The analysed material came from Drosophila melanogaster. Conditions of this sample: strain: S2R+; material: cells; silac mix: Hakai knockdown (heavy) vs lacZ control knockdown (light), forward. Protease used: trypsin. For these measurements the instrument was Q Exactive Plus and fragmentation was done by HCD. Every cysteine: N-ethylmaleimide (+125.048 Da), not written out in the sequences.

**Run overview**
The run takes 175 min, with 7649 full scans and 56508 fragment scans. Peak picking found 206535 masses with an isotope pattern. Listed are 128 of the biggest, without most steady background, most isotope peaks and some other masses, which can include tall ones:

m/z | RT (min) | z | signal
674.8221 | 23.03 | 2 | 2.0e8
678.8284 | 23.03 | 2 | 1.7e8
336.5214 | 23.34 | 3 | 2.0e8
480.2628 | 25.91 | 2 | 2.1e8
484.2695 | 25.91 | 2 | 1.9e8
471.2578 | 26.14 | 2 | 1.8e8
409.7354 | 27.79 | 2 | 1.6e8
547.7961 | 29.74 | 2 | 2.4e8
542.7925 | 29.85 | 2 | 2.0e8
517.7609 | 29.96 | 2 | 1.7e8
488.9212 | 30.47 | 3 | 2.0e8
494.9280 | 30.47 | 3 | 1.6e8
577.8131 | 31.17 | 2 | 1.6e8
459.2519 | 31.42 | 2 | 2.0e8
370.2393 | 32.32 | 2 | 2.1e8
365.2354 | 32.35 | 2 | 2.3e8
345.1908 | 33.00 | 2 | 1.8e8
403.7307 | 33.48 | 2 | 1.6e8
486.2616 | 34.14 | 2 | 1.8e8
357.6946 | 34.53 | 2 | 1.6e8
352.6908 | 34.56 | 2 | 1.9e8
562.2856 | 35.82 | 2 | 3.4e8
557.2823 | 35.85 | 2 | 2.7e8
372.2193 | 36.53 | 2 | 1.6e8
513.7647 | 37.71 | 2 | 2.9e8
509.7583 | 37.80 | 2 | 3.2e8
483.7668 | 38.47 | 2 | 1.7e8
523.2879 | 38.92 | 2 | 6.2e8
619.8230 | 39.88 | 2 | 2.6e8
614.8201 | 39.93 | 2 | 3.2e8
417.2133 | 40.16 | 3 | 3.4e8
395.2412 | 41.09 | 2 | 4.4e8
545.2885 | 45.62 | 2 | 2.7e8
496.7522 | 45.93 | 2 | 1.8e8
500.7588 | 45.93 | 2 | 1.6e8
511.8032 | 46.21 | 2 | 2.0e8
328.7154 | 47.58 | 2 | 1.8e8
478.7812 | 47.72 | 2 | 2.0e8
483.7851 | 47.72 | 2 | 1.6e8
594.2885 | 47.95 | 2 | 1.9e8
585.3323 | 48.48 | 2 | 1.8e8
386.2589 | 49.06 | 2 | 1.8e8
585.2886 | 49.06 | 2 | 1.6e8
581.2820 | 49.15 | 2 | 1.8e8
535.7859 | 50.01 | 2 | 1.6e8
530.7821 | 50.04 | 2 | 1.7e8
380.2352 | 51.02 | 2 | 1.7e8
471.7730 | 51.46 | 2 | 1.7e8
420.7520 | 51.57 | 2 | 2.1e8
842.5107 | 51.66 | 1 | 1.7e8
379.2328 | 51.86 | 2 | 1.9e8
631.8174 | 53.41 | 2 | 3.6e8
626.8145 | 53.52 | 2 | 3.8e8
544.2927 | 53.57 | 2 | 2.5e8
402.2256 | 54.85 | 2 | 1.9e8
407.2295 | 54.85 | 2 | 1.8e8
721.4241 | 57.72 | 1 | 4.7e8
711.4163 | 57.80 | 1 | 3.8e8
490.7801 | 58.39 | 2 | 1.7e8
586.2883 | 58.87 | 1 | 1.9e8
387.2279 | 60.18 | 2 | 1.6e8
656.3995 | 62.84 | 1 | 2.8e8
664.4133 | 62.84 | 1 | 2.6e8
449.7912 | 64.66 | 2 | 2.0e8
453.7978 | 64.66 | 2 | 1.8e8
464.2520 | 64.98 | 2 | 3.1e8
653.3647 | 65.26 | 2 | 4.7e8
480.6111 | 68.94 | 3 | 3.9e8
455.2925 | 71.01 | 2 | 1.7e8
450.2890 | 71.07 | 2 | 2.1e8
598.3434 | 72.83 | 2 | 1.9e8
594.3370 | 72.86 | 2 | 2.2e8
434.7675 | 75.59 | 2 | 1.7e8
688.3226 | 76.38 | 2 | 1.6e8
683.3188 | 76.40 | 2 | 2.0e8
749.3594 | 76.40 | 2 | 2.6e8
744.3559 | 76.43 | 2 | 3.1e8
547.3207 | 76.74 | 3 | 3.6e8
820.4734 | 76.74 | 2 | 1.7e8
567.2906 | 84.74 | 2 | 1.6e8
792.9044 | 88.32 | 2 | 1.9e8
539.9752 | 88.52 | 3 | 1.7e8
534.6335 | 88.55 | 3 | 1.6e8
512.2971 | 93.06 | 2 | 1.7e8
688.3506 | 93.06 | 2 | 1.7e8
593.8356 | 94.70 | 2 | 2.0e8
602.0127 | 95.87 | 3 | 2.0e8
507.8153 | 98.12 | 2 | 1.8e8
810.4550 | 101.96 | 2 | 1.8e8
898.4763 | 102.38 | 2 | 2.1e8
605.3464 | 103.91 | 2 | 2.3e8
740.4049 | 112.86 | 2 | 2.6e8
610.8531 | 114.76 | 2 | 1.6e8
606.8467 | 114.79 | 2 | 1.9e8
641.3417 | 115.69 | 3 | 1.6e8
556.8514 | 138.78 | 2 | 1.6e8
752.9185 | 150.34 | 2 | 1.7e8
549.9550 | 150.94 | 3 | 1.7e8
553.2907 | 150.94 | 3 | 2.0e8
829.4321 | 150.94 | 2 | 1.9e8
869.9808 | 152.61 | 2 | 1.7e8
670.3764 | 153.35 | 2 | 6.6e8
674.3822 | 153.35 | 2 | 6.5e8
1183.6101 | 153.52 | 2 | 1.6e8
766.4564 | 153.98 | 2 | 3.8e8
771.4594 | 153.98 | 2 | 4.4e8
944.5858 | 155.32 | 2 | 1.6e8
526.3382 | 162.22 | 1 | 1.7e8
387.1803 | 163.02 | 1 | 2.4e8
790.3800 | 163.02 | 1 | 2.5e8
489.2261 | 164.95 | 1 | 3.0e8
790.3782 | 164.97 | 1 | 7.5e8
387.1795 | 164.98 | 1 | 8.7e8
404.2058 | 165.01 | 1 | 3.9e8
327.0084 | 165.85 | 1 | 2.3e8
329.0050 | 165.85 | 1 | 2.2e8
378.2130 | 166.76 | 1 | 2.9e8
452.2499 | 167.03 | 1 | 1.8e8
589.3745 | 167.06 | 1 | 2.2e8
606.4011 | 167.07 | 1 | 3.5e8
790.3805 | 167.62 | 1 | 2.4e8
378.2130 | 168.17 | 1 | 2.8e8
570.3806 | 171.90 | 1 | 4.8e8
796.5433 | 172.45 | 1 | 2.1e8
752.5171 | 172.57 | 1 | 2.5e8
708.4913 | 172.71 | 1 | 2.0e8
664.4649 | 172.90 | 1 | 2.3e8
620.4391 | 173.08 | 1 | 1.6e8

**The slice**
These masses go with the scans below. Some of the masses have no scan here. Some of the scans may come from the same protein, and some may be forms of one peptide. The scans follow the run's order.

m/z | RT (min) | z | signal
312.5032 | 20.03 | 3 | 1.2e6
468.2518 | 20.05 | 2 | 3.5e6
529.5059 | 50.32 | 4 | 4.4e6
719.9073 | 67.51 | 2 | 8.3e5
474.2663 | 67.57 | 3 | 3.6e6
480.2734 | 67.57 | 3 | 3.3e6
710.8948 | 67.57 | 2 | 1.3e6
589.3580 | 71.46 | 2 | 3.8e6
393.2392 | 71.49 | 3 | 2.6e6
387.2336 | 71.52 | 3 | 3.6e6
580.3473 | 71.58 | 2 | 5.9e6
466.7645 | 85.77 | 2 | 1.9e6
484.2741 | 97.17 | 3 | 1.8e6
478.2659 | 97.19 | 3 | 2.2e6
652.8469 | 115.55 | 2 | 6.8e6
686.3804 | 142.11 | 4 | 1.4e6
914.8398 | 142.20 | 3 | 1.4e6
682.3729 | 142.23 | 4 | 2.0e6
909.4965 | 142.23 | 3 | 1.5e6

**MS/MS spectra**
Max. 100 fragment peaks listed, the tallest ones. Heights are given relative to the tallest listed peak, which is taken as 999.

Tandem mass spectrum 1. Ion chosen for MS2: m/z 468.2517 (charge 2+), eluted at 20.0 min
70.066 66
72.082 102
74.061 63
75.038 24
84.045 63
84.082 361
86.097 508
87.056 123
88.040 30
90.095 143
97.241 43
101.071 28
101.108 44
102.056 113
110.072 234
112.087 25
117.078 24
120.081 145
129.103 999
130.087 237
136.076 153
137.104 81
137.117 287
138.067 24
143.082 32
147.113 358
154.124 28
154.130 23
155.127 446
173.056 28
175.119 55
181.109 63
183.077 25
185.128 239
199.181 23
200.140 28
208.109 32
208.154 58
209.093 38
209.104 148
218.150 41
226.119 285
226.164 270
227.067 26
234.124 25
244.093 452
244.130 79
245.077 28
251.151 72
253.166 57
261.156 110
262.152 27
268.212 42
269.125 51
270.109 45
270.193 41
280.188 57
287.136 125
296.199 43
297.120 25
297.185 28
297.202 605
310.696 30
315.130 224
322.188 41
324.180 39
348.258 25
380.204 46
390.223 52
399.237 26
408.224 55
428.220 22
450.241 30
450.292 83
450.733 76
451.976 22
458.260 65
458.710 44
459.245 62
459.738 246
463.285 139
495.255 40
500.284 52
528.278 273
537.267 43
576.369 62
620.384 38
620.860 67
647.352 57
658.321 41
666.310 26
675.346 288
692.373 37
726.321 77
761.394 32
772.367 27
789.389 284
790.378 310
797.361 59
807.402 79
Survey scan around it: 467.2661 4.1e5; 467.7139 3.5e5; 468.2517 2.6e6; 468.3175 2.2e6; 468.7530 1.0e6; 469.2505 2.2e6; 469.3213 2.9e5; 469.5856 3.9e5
Proposed peptides:
1. LREEFNK - 99%
Source protein: Ethanolamine kinase (eas, P54352)
What each peak is:
84.045: imm(E-H2O)
84.082: imm(K-NH3)
86.097: imm(L/I)
87.056: imm(N)
101.108: imm(K)
102.056: imm(E)
112.087: imm(R-NH3)
120.081: imm(F)
129.103: y(1)-H2O+
130.087: y(1)-NH3+
147.113: y(1)+
244.130: y(2)-NH3+
253.166: b(2)-NH3+
261.156: y(2)+
270.193: b(2)+
399.237: b(3)+
408.224: y(3)+
459.245: precursor-H2O++
459.738: precursor-NH3++
500.284: a(4)+
528.278: b(4)+
537.267: y(4)+
647.352: a(5)+
658.321: b(5)-NH3+
666.310: y(5)+
675.346: b(5)+
761.394: a(6)+
772.367: b(6)-NH3+
789.389: b(6)+

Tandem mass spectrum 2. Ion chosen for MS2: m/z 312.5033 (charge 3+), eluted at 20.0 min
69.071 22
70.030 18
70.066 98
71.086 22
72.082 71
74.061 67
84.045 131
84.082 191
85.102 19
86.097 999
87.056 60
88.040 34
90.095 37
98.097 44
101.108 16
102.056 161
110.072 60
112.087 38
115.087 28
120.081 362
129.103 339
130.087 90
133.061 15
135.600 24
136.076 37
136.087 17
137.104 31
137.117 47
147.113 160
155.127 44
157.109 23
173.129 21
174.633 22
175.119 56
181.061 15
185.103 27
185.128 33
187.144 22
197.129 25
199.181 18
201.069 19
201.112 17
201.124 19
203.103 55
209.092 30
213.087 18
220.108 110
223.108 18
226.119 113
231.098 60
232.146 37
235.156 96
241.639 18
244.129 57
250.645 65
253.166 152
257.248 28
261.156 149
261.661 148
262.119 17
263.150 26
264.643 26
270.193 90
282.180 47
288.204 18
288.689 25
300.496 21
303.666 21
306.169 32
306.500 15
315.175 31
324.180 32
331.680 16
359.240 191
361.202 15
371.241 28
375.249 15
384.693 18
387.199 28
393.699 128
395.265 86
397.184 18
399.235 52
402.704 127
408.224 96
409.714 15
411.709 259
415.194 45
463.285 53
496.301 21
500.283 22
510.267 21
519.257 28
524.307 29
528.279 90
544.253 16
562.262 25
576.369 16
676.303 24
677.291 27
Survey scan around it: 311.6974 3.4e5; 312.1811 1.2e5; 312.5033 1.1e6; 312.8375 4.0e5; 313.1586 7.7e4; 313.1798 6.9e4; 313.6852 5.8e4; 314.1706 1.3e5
Same neutral mass as scan 1, in a different charge state and at about the same time. Recurring here: that scan's b(2)+, b(3)+, b(4)+, y(1)+, y(2)+ and y(3)+.
Proposed peptides:
1. LREEFNK - 99%
Source protein: Ethanolamine kinase (eas, P54352)
What each peak is:
74.061: y(1)++
84.045: imm(E-H2O)
84.082: imm(K-NH3)
86.097: imm(L/I)
87.056: imm(N)
101.108: imm(K)
102.056: imm(E)
112.087: imm(R-NH3)
120.081: imm(F)
129.103: y(1)-H2O+
130.087: y(1)-NH3+
135.600: b(2)++
147.113: y(1)+
244.129: y(2)-NH3+
253.166: b(2)-NH3+
261.156: y(2)+
262.119: internal FN
264.643: b(4)++
270.193: b(2)+
306.500: precursor-H2O+++
371.241: a(3)+
397.184: internal REE-H2O
399.235: b(3)+
402.704: y(6)-H2O++
408.224: y(3)+
411.709: y(6)++
415.194: internal REE
500.283: a(4)+
510.267: b(4)-H2O+
519.257: y(4)-H2O+
528.279: b(4)+
562.262: internal REEF

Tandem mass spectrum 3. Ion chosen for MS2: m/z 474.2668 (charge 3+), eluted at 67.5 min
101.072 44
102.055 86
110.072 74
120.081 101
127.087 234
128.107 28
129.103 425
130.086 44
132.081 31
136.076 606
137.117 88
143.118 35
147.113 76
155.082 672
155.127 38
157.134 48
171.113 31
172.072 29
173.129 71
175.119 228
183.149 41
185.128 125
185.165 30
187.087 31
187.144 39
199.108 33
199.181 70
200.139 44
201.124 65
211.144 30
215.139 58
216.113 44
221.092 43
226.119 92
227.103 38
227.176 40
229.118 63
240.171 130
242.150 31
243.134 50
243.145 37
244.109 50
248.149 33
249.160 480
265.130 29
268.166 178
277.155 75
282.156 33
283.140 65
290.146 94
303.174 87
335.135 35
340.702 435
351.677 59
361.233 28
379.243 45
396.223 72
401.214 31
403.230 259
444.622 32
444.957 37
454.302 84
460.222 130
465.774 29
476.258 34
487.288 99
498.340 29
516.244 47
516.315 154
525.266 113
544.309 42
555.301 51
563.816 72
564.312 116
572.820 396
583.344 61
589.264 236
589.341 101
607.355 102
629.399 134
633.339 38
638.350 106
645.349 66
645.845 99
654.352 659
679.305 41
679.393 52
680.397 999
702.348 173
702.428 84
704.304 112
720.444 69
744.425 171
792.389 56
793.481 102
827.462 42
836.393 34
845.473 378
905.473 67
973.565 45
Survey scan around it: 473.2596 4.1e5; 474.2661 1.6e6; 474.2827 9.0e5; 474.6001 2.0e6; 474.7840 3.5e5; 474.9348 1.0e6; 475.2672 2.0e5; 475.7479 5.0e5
Proposed peptides:
1. IYGNKTDLLIDR - 99%
Source protein: Ethanolamine kinase (eas, P54352)
What each peak is:
136.076: imm(Y)
175.119: y(1)+
249.160: a(2)+
277.155: b(2)+
290.146: y(2)+
335.135: internal YGN
401.214: internal GNKT
403.230: y(3)+
487.288: y(8)++
516.315: y(4)+
544.309: y(9)++
563.816: y(10)-H2O++
564.312: y(10)-NH3++
572.820: y(10)++
629.399: y(5)+
645.349: y(11)-H2O++
645.845: y(11)-H2O++ isotope
654.352: y(11)++
744.425: y(6)+
792.389: b(7)+
827.462: y(7)-H2O+
845.473: y(7)+
905.473: b(8)+
973.565: y(8)+

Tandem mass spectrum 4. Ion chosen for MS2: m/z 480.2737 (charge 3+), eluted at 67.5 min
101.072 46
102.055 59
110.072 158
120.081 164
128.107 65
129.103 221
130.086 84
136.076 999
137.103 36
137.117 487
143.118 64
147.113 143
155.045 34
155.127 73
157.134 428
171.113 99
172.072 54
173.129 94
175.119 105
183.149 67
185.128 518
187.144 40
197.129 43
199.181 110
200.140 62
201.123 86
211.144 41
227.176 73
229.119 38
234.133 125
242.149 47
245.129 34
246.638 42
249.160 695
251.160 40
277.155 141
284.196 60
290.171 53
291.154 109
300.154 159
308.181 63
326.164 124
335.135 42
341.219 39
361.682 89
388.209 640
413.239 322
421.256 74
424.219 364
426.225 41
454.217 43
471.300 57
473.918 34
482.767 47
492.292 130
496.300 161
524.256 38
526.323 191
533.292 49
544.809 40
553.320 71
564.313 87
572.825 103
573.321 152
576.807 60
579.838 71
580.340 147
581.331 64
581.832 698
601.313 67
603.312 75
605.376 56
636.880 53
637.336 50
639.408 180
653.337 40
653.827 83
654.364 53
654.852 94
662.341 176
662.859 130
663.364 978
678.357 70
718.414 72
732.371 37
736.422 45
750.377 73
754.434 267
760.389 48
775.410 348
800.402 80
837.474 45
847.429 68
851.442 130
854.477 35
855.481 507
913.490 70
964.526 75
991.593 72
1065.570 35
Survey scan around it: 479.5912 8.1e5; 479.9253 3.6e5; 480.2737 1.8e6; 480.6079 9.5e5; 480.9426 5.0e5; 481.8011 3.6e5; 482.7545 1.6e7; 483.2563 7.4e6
Compared with scan 3, the neutral mass is about 18.02 Da heavier. Recurring here: scan 3's b(2)+. Shifted by that mass, divided by the ion's charge: that scan's y(8)+ to 991.593, y(8)++ to 496.300, y(9)++ to 553.320, y(10)++ to 581.832, y(11)++ to 663.364.
Proposed peptides:
1. IYGNK[+8.0142]TDLLIDR[+10.0083] - 99%
Source protein: Ethanolamine kinase (eas, P54352)
What each peak is:
136.076: imm(Y)
172.072: internal GN
185.128: y(1)+
199.181: internal LL-CO
201.123: internal DL-CO
227.176: internal LL
229.119: internal DL
249.160: a(2)+
251.160: internal NK[+8.0142]
277.155: b(2)+
300.154: y(2)+
308.181: internal GNK[+8.0142]
335.135: internal YGN
413.239: y(3)+
496.300: y(8)++
526.323: y(4)+
544.809: y(9)-NH3++
553.320: y(9)++
572.825: y(10)-H2O++
573.321: y(10)-NH3++
581.832: y(10)++
639.408: y(5)+
654.364: y(11)-H2O++
654.852: y(11)-NH3++
663.364: y(11)++
736.422: y(6)-H2O+
754.434: y(6)+
800.402: b(7)+
837.474: y(7)-H2O+
855.481: y(7)+
913.490: b(8)+
991.593: y(8)+

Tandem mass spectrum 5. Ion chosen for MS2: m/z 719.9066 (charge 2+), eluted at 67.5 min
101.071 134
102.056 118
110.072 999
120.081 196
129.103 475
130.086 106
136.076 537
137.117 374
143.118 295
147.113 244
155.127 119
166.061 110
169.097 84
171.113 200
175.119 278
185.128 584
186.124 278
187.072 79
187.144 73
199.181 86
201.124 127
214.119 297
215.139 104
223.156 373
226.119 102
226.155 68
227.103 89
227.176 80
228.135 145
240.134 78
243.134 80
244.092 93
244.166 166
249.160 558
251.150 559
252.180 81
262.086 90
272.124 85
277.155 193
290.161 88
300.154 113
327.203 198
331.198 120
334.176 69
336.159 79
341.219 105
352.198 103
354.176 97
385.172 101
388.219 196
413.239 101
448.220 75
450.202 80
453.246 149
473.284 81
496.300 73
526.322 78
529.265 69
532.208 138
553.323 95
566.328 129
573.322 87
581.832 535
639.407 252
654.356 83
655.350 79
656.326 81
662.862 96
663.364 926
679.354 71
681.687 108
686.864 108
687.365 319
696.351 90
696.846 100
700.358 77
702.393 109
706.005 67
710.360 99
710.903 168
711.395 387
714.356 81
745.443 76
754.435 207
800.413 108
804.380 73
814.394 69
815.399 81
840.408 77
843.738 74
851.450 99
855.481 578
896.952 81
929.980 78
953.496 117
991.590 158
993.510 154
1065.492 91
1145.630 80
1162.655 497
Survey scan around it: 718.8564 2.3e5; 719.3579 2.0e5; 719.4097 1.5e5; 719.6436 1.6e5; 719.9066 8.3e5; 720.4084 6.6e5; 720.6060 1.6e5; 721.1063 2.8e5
Same neutral mass as scan 4, at another charge and at about the same time. Recurring here: scan 4's y(5)+, y(6)+, y(7)+, y(8)+, y(8)++, y(9)++, y(10)++ and y(11)++.
Proposed peptides:
1. IYGNK[+8.0142]TDLLIDR[+10.0083] - 99%
Source protein: Ethanolamine kinase (eas, P54352)
What each peak is:
136.076: imm(Y)
185.128: y(1)+
249.160: a(2)+
277.155: b(2)+
300.154: y(2)+
334.176: b(3)+
413.239: y(3)+
448.220: b(4)+
496.300: y(8)++
526.322: y(4)+
553.323: y(9)++
573.322: y(10)-NH3++
581.832: y(10)++
639.407: y(5)+
654.356: y(11)-H2O++
663.364: y(11)++
710.903: precursor-H2O++
711.395: precursor-NH3++
754.435: y(6)+
855.481: y(7)+
991.590: y(8)+
1145.630: y(10)-NH3+
1162.655: y(10)+

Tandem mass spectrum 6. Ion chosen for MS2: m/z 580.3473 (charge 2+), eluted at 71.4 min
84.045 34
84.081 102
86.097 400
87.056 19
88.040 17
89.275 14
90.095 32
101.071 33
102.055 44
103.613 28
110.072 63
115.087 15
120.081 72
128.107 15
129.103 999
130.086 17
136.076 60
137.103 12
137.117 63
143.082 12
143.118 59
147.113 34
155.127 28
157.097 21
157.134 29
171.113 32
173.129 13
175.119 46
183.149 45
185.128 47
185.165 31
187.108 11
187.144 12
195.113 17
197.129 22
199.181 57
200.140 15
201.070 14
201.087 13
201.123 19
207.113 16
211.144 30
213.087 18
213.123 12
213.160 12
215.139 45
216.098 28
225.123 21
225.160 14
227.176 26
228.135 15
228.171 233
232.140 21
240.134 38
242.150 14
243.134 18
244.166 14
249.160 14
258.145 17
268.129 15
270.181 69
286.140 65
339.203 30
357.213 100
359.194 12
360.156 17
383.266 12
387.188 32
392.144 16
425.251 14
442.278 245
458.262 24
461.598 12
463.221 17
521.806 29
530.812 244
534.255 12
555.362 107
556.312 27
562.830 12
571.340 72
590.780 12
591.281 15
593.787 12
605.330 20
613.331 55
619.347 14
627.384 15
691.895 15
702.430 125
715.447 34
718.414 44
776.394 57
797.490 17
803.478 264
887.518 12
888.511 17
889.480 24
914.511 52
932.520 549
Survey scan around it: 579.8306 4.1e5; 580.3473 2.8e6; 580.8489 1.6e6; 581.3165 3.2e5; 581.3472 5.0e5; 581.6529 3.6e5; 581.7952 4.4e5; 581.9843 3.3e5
Proposed peptides:
1. VKETFLPIGR - 99%
Source protein: Ethanolamine kinase (eas, P54352)
What each peak is:
84.045: imm(E-H2O)
84.081: imm(K-NH3)
86.097: imm(L/I)
102.055: imm(E)
120.081: imm(F)
143.118: internal IG-CO
171.113: internal IG
175.119: y(1)+
211.144: b(2)-NH3+
228.171: b(2)+
232.140: y(2)+
240.134: internal KE-H2O
258.145: internal KE
339.203: b(3)-H2O+
357.213: b(3)+
359.194: internal KET
425.251: y(4)-NH3+
442.278: y(4)+
458.262: b(4)+
521.806: y(9)-H2O++
530.812: y(9)++
555.362: y(5)+
571.340: precursor-H2O++
605.330: b(5)+
702.430: y(6)+
718.414: b(6)+
803.478: y(7)+
914.511: y(8)-H2O+
932.520: y(8)+

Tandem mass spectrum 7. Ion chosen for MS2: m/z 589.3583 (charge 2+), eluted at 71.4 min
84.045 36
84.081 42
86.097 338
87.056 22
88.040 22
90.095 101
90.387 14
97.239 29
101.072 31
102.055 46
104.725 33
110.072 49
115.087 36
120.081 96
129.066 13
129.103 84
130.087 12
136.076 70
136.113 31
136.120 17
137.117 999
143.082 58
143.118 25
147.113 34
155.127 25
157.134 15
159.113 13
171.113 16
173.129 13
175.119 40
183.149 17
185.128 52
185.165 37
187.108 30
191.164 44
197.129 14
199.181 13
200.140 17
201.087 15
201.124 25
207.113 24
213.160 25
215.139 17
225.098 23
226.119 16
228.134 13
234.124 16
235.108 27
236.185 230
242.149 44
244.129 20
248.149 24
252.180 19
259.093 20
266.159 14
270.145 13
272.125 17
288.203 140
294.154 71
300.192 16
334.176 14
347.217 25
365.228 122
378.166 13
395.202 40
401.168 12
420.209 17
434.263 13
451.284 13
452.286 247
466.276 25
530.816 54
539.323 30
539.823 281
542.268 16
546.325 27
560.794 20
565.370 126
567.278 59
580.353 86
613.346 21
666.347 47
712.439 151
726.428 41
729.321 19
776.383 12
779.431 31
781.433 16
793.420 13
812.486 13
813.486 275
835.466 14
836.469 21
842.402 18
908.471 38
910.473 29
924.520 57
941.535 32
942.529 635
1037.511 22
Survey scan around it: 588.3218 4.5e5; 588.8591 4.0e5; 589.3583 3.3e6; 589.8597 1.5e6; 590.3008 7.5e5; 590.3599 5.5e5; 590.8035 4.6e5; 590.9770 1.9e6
Proposed peptides:
1. VK[+8.0142]ETFLPIGR[+10.0083] - 99%
Source protein: Ethanolamine kinase (eas, P54352)
What each peak is:
84.045: imm(E-H2O)
86.097: imm(L/I)
102.055: imm(E)
120.081: imm(F)
143.118: internal IG-CO
171.113: internal IG
185.128: y(1)+
236.185: b(2)+
242.149: y(2)+
248.149: internal K[+8.0142]E-H2O
266.159: internal K[+8.0142]E
347.217: b(3)-H2O+
365.228: b(3)+
378.166: internal ETF
452.286: y(4)+
466.276: b(4)+
530.816: y(9)-H2O++
539.823: y(9)++
565.370: y(5)+
580.353: precursor-H2O++
613.346: b(5)+
712.439: y(6)+
726.428: b(6)+
813.486: y(7)+
924.520: y(8)-H2O+
942.529: y(8)+

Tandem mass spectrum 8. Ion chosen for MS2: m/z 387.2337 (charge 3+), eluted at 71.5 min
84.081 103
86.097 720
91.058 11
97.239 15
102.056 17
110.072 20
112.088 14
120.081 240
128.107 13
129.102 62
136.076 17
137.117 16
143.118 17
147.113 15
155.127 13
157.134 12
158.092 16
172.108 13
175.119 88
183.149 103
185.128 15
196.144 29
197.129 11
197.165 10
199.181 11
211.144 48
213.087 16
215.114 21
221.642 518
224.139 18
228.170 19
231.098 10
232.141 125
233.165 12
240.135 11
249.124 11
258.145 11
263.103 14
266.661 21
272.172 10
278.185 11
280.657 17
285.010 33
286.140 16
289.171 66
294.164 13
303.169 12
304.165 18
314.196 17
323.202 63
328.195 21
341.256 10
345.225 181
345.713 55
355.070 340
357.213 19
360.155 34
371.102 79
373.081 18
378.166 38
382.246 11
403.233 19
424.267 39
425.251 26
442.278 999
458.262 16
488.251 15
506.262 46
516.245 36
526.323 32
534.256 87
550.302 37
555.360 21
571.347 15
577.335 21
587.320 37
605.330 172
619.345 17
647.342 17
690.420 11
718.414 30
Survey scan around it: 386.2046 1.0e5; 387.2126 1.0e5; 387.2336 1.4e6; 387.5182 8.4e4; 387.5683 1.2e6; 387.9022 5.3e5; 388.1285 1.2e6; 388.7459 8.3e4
The same neutral mass as scan 6, at another charge and at about the same time. The peaks in common include scan 6's b(3)+, b(4)+, b(5)+, b(6)+, y(1)+, y(2)+, y(4)+ and y(5)+.
Proposed peptides:
1. VKETFLPIGR - 99%
Source protein: Ethanolamine kinase (eas, P54352)
What each peak is:
84.081: imm(K-NH3)
86.097: imm(L/I)
102.056: imm(E)
112.088: imm(R-NH3)
120.081: imm(F)
158.092: y(1)-NH3+
175.119: y(1)+
211.144: b(2)-NH3+
213.087: internal ET-H2O
215.114: y(2)-NH3+
221.642: y(4)++
228.170: b(2)+
231.098: internal ET
232.141: y(2)+
240.135: internal KE-H2O
249.124: internal TF
258.145: internal KE
278.185: y(5)++
294.164: b(5)-H2O++
303.169: b(5)++
328.195: y(3)-NH3+
345.225: y(3)+
357.213: b(3)+
360.155: internal ETF-H2O
378.166: internal ETF
424.267: y(4)-H2O+
425.251: y(4)-NH3+
442.278: y(4)+
458.262: b(4)+
506.262: internal KETF
555.360: y(5)+
577.335: a(5)+
587.320: b(5)-H2O+
605.330: b(5)+
690.420: a(6)+
718.414: b(6)+

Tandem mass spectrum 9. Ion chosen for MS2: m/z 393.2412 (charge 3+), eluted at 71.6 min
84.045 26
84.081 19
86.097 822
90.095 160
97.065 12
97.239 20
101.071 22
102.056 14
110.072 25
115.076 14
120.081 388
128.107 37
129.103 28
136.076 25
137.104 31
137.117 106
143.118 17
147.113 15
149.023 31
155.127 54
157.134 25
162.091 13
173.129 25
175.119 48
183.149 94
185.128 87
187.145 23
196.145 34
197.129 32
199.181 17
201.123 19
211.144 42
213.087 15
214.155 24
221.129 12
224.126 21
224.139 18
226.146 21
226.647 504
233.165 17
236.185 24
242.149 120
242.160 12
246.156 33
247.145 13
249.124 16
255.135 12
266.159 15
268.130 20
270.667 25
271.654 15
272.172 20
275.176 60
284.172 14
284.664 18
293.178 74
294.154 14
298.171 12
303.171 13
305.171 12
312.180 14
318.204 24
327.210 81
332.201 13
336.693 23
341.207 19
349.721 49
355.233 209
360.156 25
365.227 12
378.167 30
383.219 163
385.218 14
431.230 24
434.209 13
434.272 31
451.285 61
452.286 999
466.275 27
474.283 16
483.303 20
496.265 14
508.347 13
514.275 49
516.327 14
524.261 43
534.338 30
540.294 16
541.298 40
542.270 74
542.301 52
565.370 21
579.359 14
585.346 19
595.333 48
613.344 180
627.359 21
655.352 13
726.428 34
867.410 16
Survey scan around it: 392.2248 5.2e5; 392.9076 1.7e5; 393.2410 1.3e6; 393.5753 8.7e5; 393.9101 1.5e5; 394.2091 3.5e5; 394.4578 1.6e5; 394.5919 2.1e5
The same neutral mass as scan 7, in a different charge state and at about the same time. The peaks in common include that scan's b(3)+, b(4)+, b(5)+, b(6)+, y(1)+, y(2)+, y(4)+ and y(5)+.
Proposed peptides:
1. VK[+8.0142]ETFLPIGR[+10.0083] - 99%
Source protein: Ethanolamine kinase (eas, P54352)
What each peak is:
84.045: imm(E-H2O)
86.097: imm(L/I)
102.056: imm(E)
120.081: imm(F)
183.149: internal LP-CO
185.128: y(1)+
211.144: internal LP
221.129: internal TF-CO
224.139: y(2)-H2O+
226.647: y(4)++
236.185: b(2)+
242.149: y(2)+
249.124: internal TF
266.159: internal K[+8.0142]E
298.171: b(5)-H2O++
355.233: y(3)+
360.156: internal ETF-H2O
365.227: b(3)+
378.167: internal ETF
434.272: y(4)-H2O+
452.286: y(4)+
466.275: b(4)+
514.275: internal K[+8.0142]ETF
565.370: y(5)+
585.346: a(5)+
595.333: b(5)-H2O+
613.344: b(5)+
726.428: b(6)+

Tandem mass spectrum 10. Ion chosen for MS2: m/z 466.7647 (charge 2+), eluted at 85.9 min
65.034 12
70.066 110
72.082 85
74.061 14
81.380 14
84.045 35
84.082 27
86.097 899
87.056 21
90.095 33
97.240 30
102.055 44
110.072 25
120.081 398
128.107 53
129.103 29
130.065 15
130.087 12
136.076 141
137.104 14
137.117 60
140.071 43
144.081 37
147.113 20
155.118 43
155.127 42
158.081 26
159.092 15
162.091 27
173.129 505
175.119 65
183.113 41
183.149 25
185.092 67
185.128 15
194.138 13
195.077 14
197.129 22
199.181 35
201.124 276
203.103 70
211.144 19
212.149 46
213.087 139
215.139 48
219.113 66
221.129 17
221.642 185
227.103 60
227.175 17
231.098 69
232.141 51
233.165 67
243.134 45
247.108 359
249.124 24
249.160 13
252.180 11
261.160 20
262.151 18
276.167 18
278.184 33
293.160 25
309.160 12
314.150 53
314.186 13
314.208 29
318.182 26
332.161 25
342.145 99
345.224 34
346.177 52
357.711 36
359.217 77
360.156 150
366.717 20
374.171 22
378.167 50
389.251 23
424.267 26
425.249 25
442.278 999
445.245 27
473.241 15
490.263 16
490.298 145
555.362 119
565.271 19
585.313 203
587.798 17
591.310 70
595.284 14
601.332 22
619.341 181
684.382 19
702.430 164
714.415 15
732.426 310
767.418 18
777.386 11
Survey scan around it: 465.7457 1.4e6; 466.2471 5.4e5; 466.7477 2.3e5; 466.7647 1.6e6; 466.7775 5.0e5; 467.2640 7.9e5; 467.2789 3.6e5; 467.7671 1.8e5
Relative to scan 8, the neutral mass is about 227.16 Da lighter. Recurring here: that scan's y(1)+, y(2)+, y(3)+, y(4)+, y(4)++, y(5)+ and y(5)++. Moved by the same mass: scan 8's b(4)+ to 231.098 (b(2)+ here), b(5)+ to 378.167 (b(3)+ here).
Proposed peptides:
1. ETFLPIGR - 99%
Source protein: Ethanolamine kinase (eas, P54352)
What each peak is:
70.066: imm(P)
74.061: imm(T)
84.045: imm(E-H2O)
86.097: imm(L/I)
102.055: a(1)+
120.081: imm(F)
175.119: y(1)+
183.149: internal LP-CO
203.103: a(2)+
211.144: internal LP
213.087: b(2)-H2O+
221.129: internal TF-CO
221.642: y(4)++
231.098: b(2)+
232.141: y(2)+
233.165: internal FL-CO
249.124: internal TF
261.160: internal FL
278.184: y(5)++
345.224: y(3)+
360.156: b(3)-H2O+
378.167: b(3)+
424.267: y(4)-H2O+
425.249: y(4)-NH3+
442.278: y(4)+
473.241: b(4)-H2O+
555.362: y(5)+
702.430: y(6)+

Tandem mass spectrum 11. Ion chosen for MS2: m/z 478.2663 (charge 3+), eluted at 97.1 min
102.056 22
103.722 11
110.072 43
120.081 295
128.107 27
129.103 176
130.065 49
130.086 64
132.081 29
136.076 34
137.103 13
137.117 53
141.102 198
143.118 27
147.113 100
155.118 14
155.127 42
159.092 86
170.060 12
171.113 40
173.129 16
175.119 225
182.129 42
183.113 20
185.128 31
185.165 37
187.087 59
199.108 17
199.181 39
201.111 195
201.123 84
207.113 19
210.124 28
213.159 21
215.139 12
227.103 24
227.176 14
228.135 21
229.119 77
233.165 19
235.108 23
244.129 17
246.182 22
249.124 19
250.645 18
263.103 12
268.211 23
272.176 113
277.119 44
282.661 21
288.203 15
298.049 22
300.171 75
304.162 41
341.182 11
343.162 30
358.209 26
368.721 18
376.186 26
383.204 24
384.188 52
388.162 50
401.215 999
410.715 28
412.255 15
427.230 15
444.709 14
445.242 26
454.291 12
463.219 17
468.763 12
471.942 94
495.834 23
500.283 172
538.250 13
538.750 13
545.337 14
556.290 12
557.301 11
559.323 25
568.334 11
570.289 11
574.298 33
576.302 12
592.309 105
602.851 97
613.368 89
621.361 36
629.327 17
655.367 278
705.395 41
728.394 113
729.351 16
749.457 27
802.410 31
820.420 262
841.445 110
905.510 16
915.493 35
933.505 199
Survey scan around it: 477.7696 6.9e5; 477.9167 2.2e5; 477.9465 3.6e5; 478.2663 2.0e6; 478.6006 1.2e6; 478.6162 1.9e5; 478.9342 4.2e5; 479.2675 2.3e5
Proposed peptides:
1. KTQSFLDLVPER - 99%
Source protein: Ethanolamine kinase (eas, P54352)
What each peak is:
102.056: imm(E)
120.081: imm(F)
175.119: y(1)+
185.165: internal LV-CO
199.108: internal PE-CO
201.111: y(3)++
201.123: internal LD-CO
207.113: internal SF-CO
213.159: internal LV
227.103: internal PE
229.119: internal LD
235.108: internal SF
250.645: y(4)++
304.162: y(2)+
341.182: b(3)-NH3+
358.209: b(3)+
376.186: internal FLD
383.204: y(3)-H2O+
384.188: y(3)-NH3+
401.215: y(3)+
410.715: b(7)++
427.230: b(4)-H2O+
445.242: b(4)+
463.219: internal SFLD
500.283: y(4)+
574.298: b(5)-H2O+
592.309: b(5)+
613.368: y(5)+
705.395: b(6)+
728.394: y(6)+
802.410: b(7)-H2O+
820.420: b(7)+
905.510: a(8)+
915.493: b(8)-H2O+
933.505: b(8)+

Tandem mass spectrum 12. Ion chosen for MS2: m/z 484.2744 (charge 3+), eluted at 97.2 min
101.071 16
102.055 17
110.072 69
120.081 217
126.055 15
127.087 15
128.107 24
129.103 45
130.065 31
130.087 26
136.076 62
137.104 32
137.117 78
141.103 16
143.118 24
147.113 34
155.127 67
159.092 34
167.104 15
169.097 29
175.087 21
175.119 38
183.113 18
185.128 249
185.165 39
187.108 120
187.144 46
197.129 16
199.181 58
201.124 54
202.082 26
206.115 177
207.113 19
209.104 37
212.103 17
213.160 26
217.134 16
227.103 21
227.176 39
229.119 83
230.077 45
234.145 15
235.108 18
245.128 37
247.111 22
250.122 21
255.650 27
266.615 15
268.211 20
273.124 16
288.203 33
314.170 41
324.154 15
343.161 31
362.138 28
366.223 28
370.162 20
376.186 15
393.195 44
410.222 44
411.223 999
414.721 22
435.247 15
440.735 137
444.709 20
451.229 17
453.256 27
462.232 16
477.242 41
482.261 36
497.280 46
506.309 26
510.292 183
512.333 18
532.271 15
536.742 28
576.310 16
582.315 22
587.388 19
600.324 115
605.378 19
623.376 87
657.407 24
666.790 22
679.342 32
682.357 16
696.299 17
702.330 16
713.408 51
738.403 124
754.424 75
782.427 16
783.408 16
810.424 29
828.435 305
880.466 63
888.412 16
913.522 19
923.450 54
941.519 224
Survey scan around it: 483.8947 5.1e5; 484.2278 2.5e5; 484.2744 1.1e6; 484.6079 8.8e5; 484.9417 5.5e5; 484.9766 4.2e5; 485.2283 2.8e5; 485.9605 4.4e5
Proposed peptides:
1. K[+8.0142]TQSFLDLVPER[+10.0083] - 99%
Source protein: Ethanolamine kinase (eas, P54352)
What each peak is:
101.071: imm(Q)
102.055: imm(E)
120.081: imm(F)
185.128: y(1)+
185.165: internal LV-CO
197.129: internal VP
201.124: internal LD-CO
206.115: y(3)++
207.113: internal SF-CO
213.160: internal LV
227.103: internal PE
229.119: internal LD
235.108: internal SF
255.650: y(4)++
314.170: y(2)+
366.223: b(3)+
376.186: internal FLD
411.223: y(3)+
414.721: b(7)++
435.247: b(4)-H2O+
453.256: b(4)+
510.292: y(4)+
582.315: b(5)-H2O+
600.324: b(5)+
623.376: y(5)+
713.408: b(6)+
738.403: y(6)+
810.424: b(7)-H2O+
828.435: b(7)+
913.522: a(8)+
941.519: b(8)+

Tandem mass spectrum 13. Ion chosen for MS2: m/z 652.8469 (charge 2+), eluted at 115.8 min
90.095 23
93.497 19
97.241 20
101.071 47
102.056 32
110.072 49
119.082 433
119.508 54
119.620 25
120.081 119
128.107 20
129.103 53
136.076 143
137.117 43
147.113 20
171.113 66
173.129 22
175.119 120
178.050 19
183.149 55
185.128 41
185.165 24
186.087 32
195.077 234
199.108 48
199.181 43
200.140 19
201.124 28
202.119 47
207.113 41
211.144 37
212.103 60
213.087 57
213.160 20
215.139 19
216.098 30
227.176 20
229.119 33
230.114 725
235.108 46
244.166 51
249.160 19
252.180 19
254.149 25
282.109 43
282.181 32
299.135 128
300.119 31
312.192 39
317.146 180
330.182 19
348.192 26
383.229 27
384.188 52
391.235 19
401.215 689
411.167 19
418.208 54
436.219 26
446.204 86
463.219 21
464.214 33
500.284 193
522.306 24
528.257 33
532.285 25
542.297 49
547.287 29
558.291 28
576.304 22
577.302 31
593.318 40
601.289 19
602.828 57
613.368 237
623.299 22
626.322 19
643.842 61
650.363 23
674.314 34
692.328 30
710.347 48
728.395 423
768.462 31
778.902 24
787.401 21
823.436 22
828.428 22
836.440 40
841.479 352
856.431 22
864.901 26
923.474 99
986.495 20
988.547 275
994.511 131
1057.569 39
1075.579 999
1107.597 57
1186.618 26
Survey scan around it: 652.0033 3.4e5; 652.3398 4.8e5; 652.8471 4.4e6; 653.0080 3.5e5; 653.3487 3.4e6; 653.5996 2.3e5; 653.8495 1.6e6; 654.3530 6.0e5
Relative to scan 11, this peptide measures about 128.10 Da lighter. Shared peaks include scan 11's y(1)+, y(3)+, y(4)+, y(5)+ and y(6)+. Shifted by that mass: scan 11's b(3)+ to 230.114 (b(2)+ here), b(4)+ to 317.146 (b(3)+ here), b(5)+ to 464.214 (b(4)+ here), b(6)+ to 577.302 (b(5)+ here), b(7)+ to 692.328 (b(6)+ here).
Proposed peptides:
1. TQSFLDLVPER - 99%
Source protein: Ethanolamine kinase (eas, P54352)
What each peak is:
101.071: imm(Q)
102.056: imm(E)
120.081: imm(F)
175.119: y(1)+
185.165: internal LV-CO
201.124: internal LD-CO
202.119: a(2)+
207.113: internal SF-CO
212.103: b(2)-H2O+
213.087: b(2)-NH3+
213.160: internal LV
216.098: internal QS
229.119: internal LD
230.114: b(2)+
235.108: internal SF
299.135: b(3)-H2O+
300.119: b(3)-NH3+
317.146: b(3)+
330.182: internal SFL-H2O
348.192: internal SFL
384.188: y(3)-NH3+
401.215: y(3)+
436.219: a(4)+
446.204: b(4)-H2O+
463.219: internal SFLD
464.214: b(4)+
500.284: y(4)+
577.302: b(5)+
593.318: y(10)-H2O++
613.368: y(5)+
643.842: precursor-H2O++
674.314: b(6)-H2O+
692.328: b(6)+
728.395: y(6)+
787.401: b(7)-H2O+
841.479: y(7)+
988.547: y(8)+
1057.569: y(9)-H2O+
1075.579: y(9)+
1186.618: y(10)-NH3+
Likely interfering peptide: TPIASWQFSLR, 2+, precursor 653.35. Ions: b(2)+ 199.108, b(3)+ 312.192, b(4)+ 383.229, y(4)+ 522.306, y(5)+ 650.363, y(6)+ 836.440, y(7)+ 923.474, y(8)+ 994.511, y(9)+ 1107.597

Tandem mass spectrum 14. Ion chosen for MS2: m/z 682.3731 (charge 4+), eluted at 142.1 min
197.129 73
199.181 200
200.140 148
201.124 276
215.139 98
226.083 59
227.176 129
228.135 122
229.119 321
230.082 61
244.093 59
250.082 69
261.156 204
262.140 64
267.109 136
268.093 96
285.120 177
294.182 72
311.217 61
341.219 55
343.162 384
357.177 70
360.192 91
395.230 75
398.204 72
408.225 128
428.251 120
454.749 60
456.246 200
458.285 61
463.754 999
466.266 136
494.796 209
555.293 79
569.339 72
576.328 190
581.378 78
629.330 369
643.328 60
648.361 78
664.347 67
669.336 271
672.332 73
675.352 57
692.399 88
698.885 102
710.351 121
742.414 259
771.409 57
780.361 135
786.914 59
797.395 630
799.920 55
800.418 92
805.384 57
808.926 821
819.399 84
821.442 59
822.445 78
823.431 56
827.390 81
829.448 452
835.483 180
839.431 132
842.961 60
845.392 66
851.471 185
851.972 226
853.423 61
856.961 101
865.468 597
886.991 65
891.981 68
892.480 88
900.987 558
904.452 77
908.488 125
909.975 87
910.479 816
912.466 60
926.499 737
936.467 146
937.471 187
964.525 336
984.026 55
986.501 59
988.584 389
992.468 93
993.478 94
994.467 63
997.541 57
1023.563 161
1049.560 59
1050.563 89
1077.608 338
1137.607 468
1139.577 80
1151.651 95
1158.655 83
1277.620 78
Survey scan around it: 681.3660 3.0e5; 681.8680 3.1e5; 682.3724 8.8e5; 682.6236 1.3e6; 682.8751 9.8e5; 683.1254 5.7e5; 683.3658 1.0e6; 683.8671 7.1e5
Proposed peptides:
1. KAETQNFLLLHTYGLAPSLYATFK - 99%
Source protein: Ethanolamine kinase (eas, P54352)
What each peak is:
200.140: b(2)+
294.182: y(2)+
395.230: y(3)+
454.749: y(8)-H2O++
463.754: y(8)++
466.266: y(4)+
629.330: y(5)+
648.361: b(11)++
672.332: b(6)+
698.885: b(12)++
742.414: y(6)+
771.409: b(13)-H2O++
799.920: b(14)-H2O++
800.418: b(14)-NH3++
808.926: b(14)++
819.399: b(7)+
829.448: y(7)+
856.961: b(15)-NH3++
865.468: b(15)++
891.981: b(16)-H2O++
892.480: b(16)-NH3++
900.987: b(16)++
908.488: y(8)-H2O+
926.499: y(8)+
984.026: b(18)-H2O++
997.541: y(9)+
1158.655: b(10)+

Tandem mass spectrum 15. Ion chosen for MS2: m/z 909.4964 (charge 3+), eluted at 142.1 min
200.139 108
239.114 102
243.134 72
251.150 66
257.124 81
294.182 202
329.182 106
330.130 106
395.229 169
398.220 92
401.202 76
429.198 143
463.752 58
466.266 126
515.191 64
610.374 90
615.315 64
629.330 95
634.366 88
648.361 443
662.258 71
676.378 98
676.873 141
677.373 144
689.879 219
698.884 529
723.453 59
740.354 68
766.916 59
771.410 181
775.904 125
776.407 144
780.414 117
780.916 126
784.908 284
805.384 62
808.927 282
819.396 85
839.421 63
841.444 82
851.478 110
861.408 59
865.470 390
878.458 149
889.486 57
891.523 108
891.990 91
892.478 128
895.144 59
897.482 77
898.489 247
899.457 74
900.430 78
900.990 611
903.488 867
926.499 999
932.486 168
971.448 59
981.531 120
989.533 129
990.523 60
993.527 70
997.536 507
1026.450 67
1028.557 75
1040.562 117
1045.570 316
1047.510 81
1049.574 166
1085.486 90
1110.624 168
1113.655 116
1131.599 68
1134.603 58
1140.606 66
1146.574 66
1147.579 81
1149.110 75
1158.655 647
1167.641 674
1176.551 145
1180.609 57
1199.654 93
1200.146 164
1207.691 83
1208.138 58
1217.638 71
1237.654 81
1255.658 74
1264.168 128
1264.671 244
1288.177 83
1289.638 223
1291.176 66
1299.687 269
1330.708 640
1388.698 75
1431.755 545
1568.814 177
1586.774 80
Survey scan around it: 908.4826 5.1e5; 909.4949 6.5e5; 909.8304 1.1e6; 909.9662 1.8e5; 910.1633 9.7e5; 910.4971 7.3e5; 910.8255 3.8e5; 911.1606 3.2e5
Same neutral mass as scan 14, at another charge and at about the same time. Shared peaks include that scan's b(16)++, y(2)+, y(3)+, y(4)+, y(5)+, y(8)+, y(8)++ and y(9)+.
Proposed peptides:
1. KAETQNFLLLHTYGLAPSLYATFK - 99%
Source protein: Ethanolamine kinase (eas, P54352)
What each peak is:
200.139: b(2)+
239.114: internal HT
251.150: internal LH
294.182: y(2)+
329.182: b(3)+
395.229: y(3)+
401.202: b(7)-H2O++
463.752: y(8)++
466.266: y(4)+
629.330: y(5)+
648.361: b(11)++
689.879: b(12)-H2O++
698.884: b(12)++
771.410: b(13)-H2O++
775.904: y(14)-H2O++
776.407: y(14)-H2O++ isotope
780.414: b(13)++
780.916: b(13)++ isotope
784.908: y(14)++
808.927: b(14)++
819.396: b(7)+
865.470: b(15)++
889.486: y(16)-NH3++
891.990: b(16)-H2O++
892.478: b(16)-NH3++
900.990: b(16)++
903.488: precursor-H2O+++
926.499: y(8)+
932.486: b(8)+
997.536: y(9)+
1040.562: b(19)-H2O++
1045.570: b(9)+
1049.574: b(19)++
1110.624: y(10)+
1140.606: y(20)-NH3++
1158.655: b(10)+
1167.641: y(11)+
1199.654: y(21)++
1200.146: y(21)++ isotope
1208.138: b(22)-H2O++
1255.658: y(22)-NH3++
1264.168: y(22)++
1264.671: y(22)++ isotope
1291.176: y(23)-NH3++
1299.687: y(23)++
1330.708: y(12)+
1431.755: y(13)+
1568.814: y(14)+

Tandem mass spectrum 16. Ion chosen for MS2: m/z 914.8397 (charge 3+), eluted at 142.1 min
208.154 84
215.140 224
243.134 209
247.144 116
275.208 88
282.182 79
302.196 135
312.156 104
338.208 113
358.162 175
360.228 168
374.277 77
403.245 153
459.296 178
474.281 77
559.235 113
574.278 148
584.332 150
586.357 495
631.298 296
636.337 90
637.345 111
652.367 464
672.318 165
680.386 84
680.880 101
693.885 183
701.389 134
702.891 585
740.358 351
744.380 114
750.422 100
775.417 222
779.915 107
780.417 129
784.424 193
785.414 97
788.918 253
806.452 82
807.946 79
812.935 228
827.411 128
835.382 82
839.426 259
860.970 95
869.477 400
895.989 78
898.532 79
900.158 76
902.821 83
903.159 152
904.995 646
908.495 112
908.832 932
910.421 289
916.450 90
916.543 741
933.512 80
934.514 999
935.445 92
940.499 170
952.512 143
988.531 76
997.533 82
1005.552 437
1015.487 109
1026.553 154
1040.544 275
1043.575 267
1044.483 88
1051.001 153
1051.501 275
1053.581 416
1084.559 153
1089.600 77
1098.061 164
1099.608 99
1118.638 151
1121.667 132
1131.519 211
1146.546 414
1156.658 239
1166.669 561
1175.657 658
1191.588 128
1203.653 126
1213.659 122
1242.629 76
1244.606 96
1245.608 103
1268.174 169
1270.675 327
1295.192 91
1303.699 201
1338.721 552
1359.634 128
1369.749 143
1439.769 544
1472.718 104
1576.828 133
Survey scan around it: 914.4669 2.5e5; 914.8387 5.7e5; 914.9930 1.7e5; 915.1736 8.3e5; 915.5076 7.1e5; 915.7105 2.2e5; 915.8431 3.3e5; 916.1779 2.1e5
Proposed peptides:
1. K[+8.0142]AETQNFLLLHTYGLAPSLYATFK[+8.0142] - 99%
Source protein: Ethanolamine kinase (eas, P54352)
What each peak is:
208.154: b(2)+
282.182: internal LAP
302.196: y(2)+
403.245: y(3)+
474.281: y(4)+
637.345: y(5)+
652.367: b(11)++
693.885: b(12)-H2O++
702.891: b(12)++
750.422: y(6)+
775.417: b(13)-H2O++
779.915: y(14)-H2O++
780.417: y(14)-H2O++ isotope
784.424: b(13)++
788.918: y(14)++
812.935: b(14)++
827.411: b(7)+
860.970: b(15)-NH3++
869.477: b(15)++
895.989: b(16)-H2O++
904.995: b(16)++
908.832: precursor-H2O+++
934.514: y(8)+
940.499: b(8)+
988.531: y(9)-NH3+
1005.552: y(9)+
1053.581: b(9)+
1118.638: y(10)+
1166.669: b(10)+
1175.657: y(11)+
1203.653: y(21)++
1268.174: y(22)++
1338.721: y(12)+
1439.769: y(13)+
1576.828: y(14)+

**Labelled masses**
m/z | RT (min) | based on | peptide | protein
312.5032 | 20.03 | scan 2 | LREEFNK | eas
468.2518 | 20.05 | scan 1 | LREEFNK | eas
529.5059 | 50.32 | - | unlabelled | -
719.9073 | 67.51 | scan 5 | IYGNK[+8.0142]TDLLIDR[+10.0083] | eas
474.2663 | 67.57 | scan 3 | IYGNKTDLLIDR | eas
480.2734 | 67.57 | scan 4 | IYGNK[+8.0142]TDLLIDR[+10.0083] | eas
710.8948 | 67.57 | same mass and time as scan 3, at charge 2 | IYGNKTDLLIDR | eas
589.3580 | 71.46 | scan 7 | VK[+8.0142]ETFLPIGR[+10.0083] | eas
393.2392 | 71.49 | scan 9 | VK[+8.0142]ETFLPIGR[+10.0083] | eas
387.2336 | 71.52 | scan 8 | VKETFLPIGR | eas
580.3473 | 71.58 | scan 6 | VKETFLPIGR | eas
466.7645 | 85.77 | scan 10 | ETFLPIGR | eas
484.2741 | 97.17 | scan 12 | K[+8.0142]TQSFLDLVPER[+10.0083] | eas
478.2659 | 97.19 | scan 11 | KTQSFLDLVPER | eas
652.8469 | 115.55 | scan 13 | TQSFLDLVPER | eas
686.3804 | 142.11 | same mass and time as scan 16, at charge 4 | K[+8.0142]AETQNFLLLHTYGLAPSLYATFK[+8.0142] | eas
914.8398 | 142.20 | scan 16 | K[+8.0142]AETQNFLLLHTYGLAPSLYATFK[+8.0142] | eas
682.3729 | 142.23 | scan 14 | KAETQNFLLLHTYGLAPSLYATFK | eas
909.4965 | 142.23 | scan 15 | KAETQNFLLLHTYGLAPSLYATFK | eas

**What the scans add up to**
- Scans 1, 2, 3, 4, 5, 6, 7, 8, 9, 10, 11, 12, 13, 14, 15 and 16: 7 peptides of Ethanolamine kinase (eas, P54352). These scans cover residues 231-266, 322-333 and 343-359 of its 518 residues.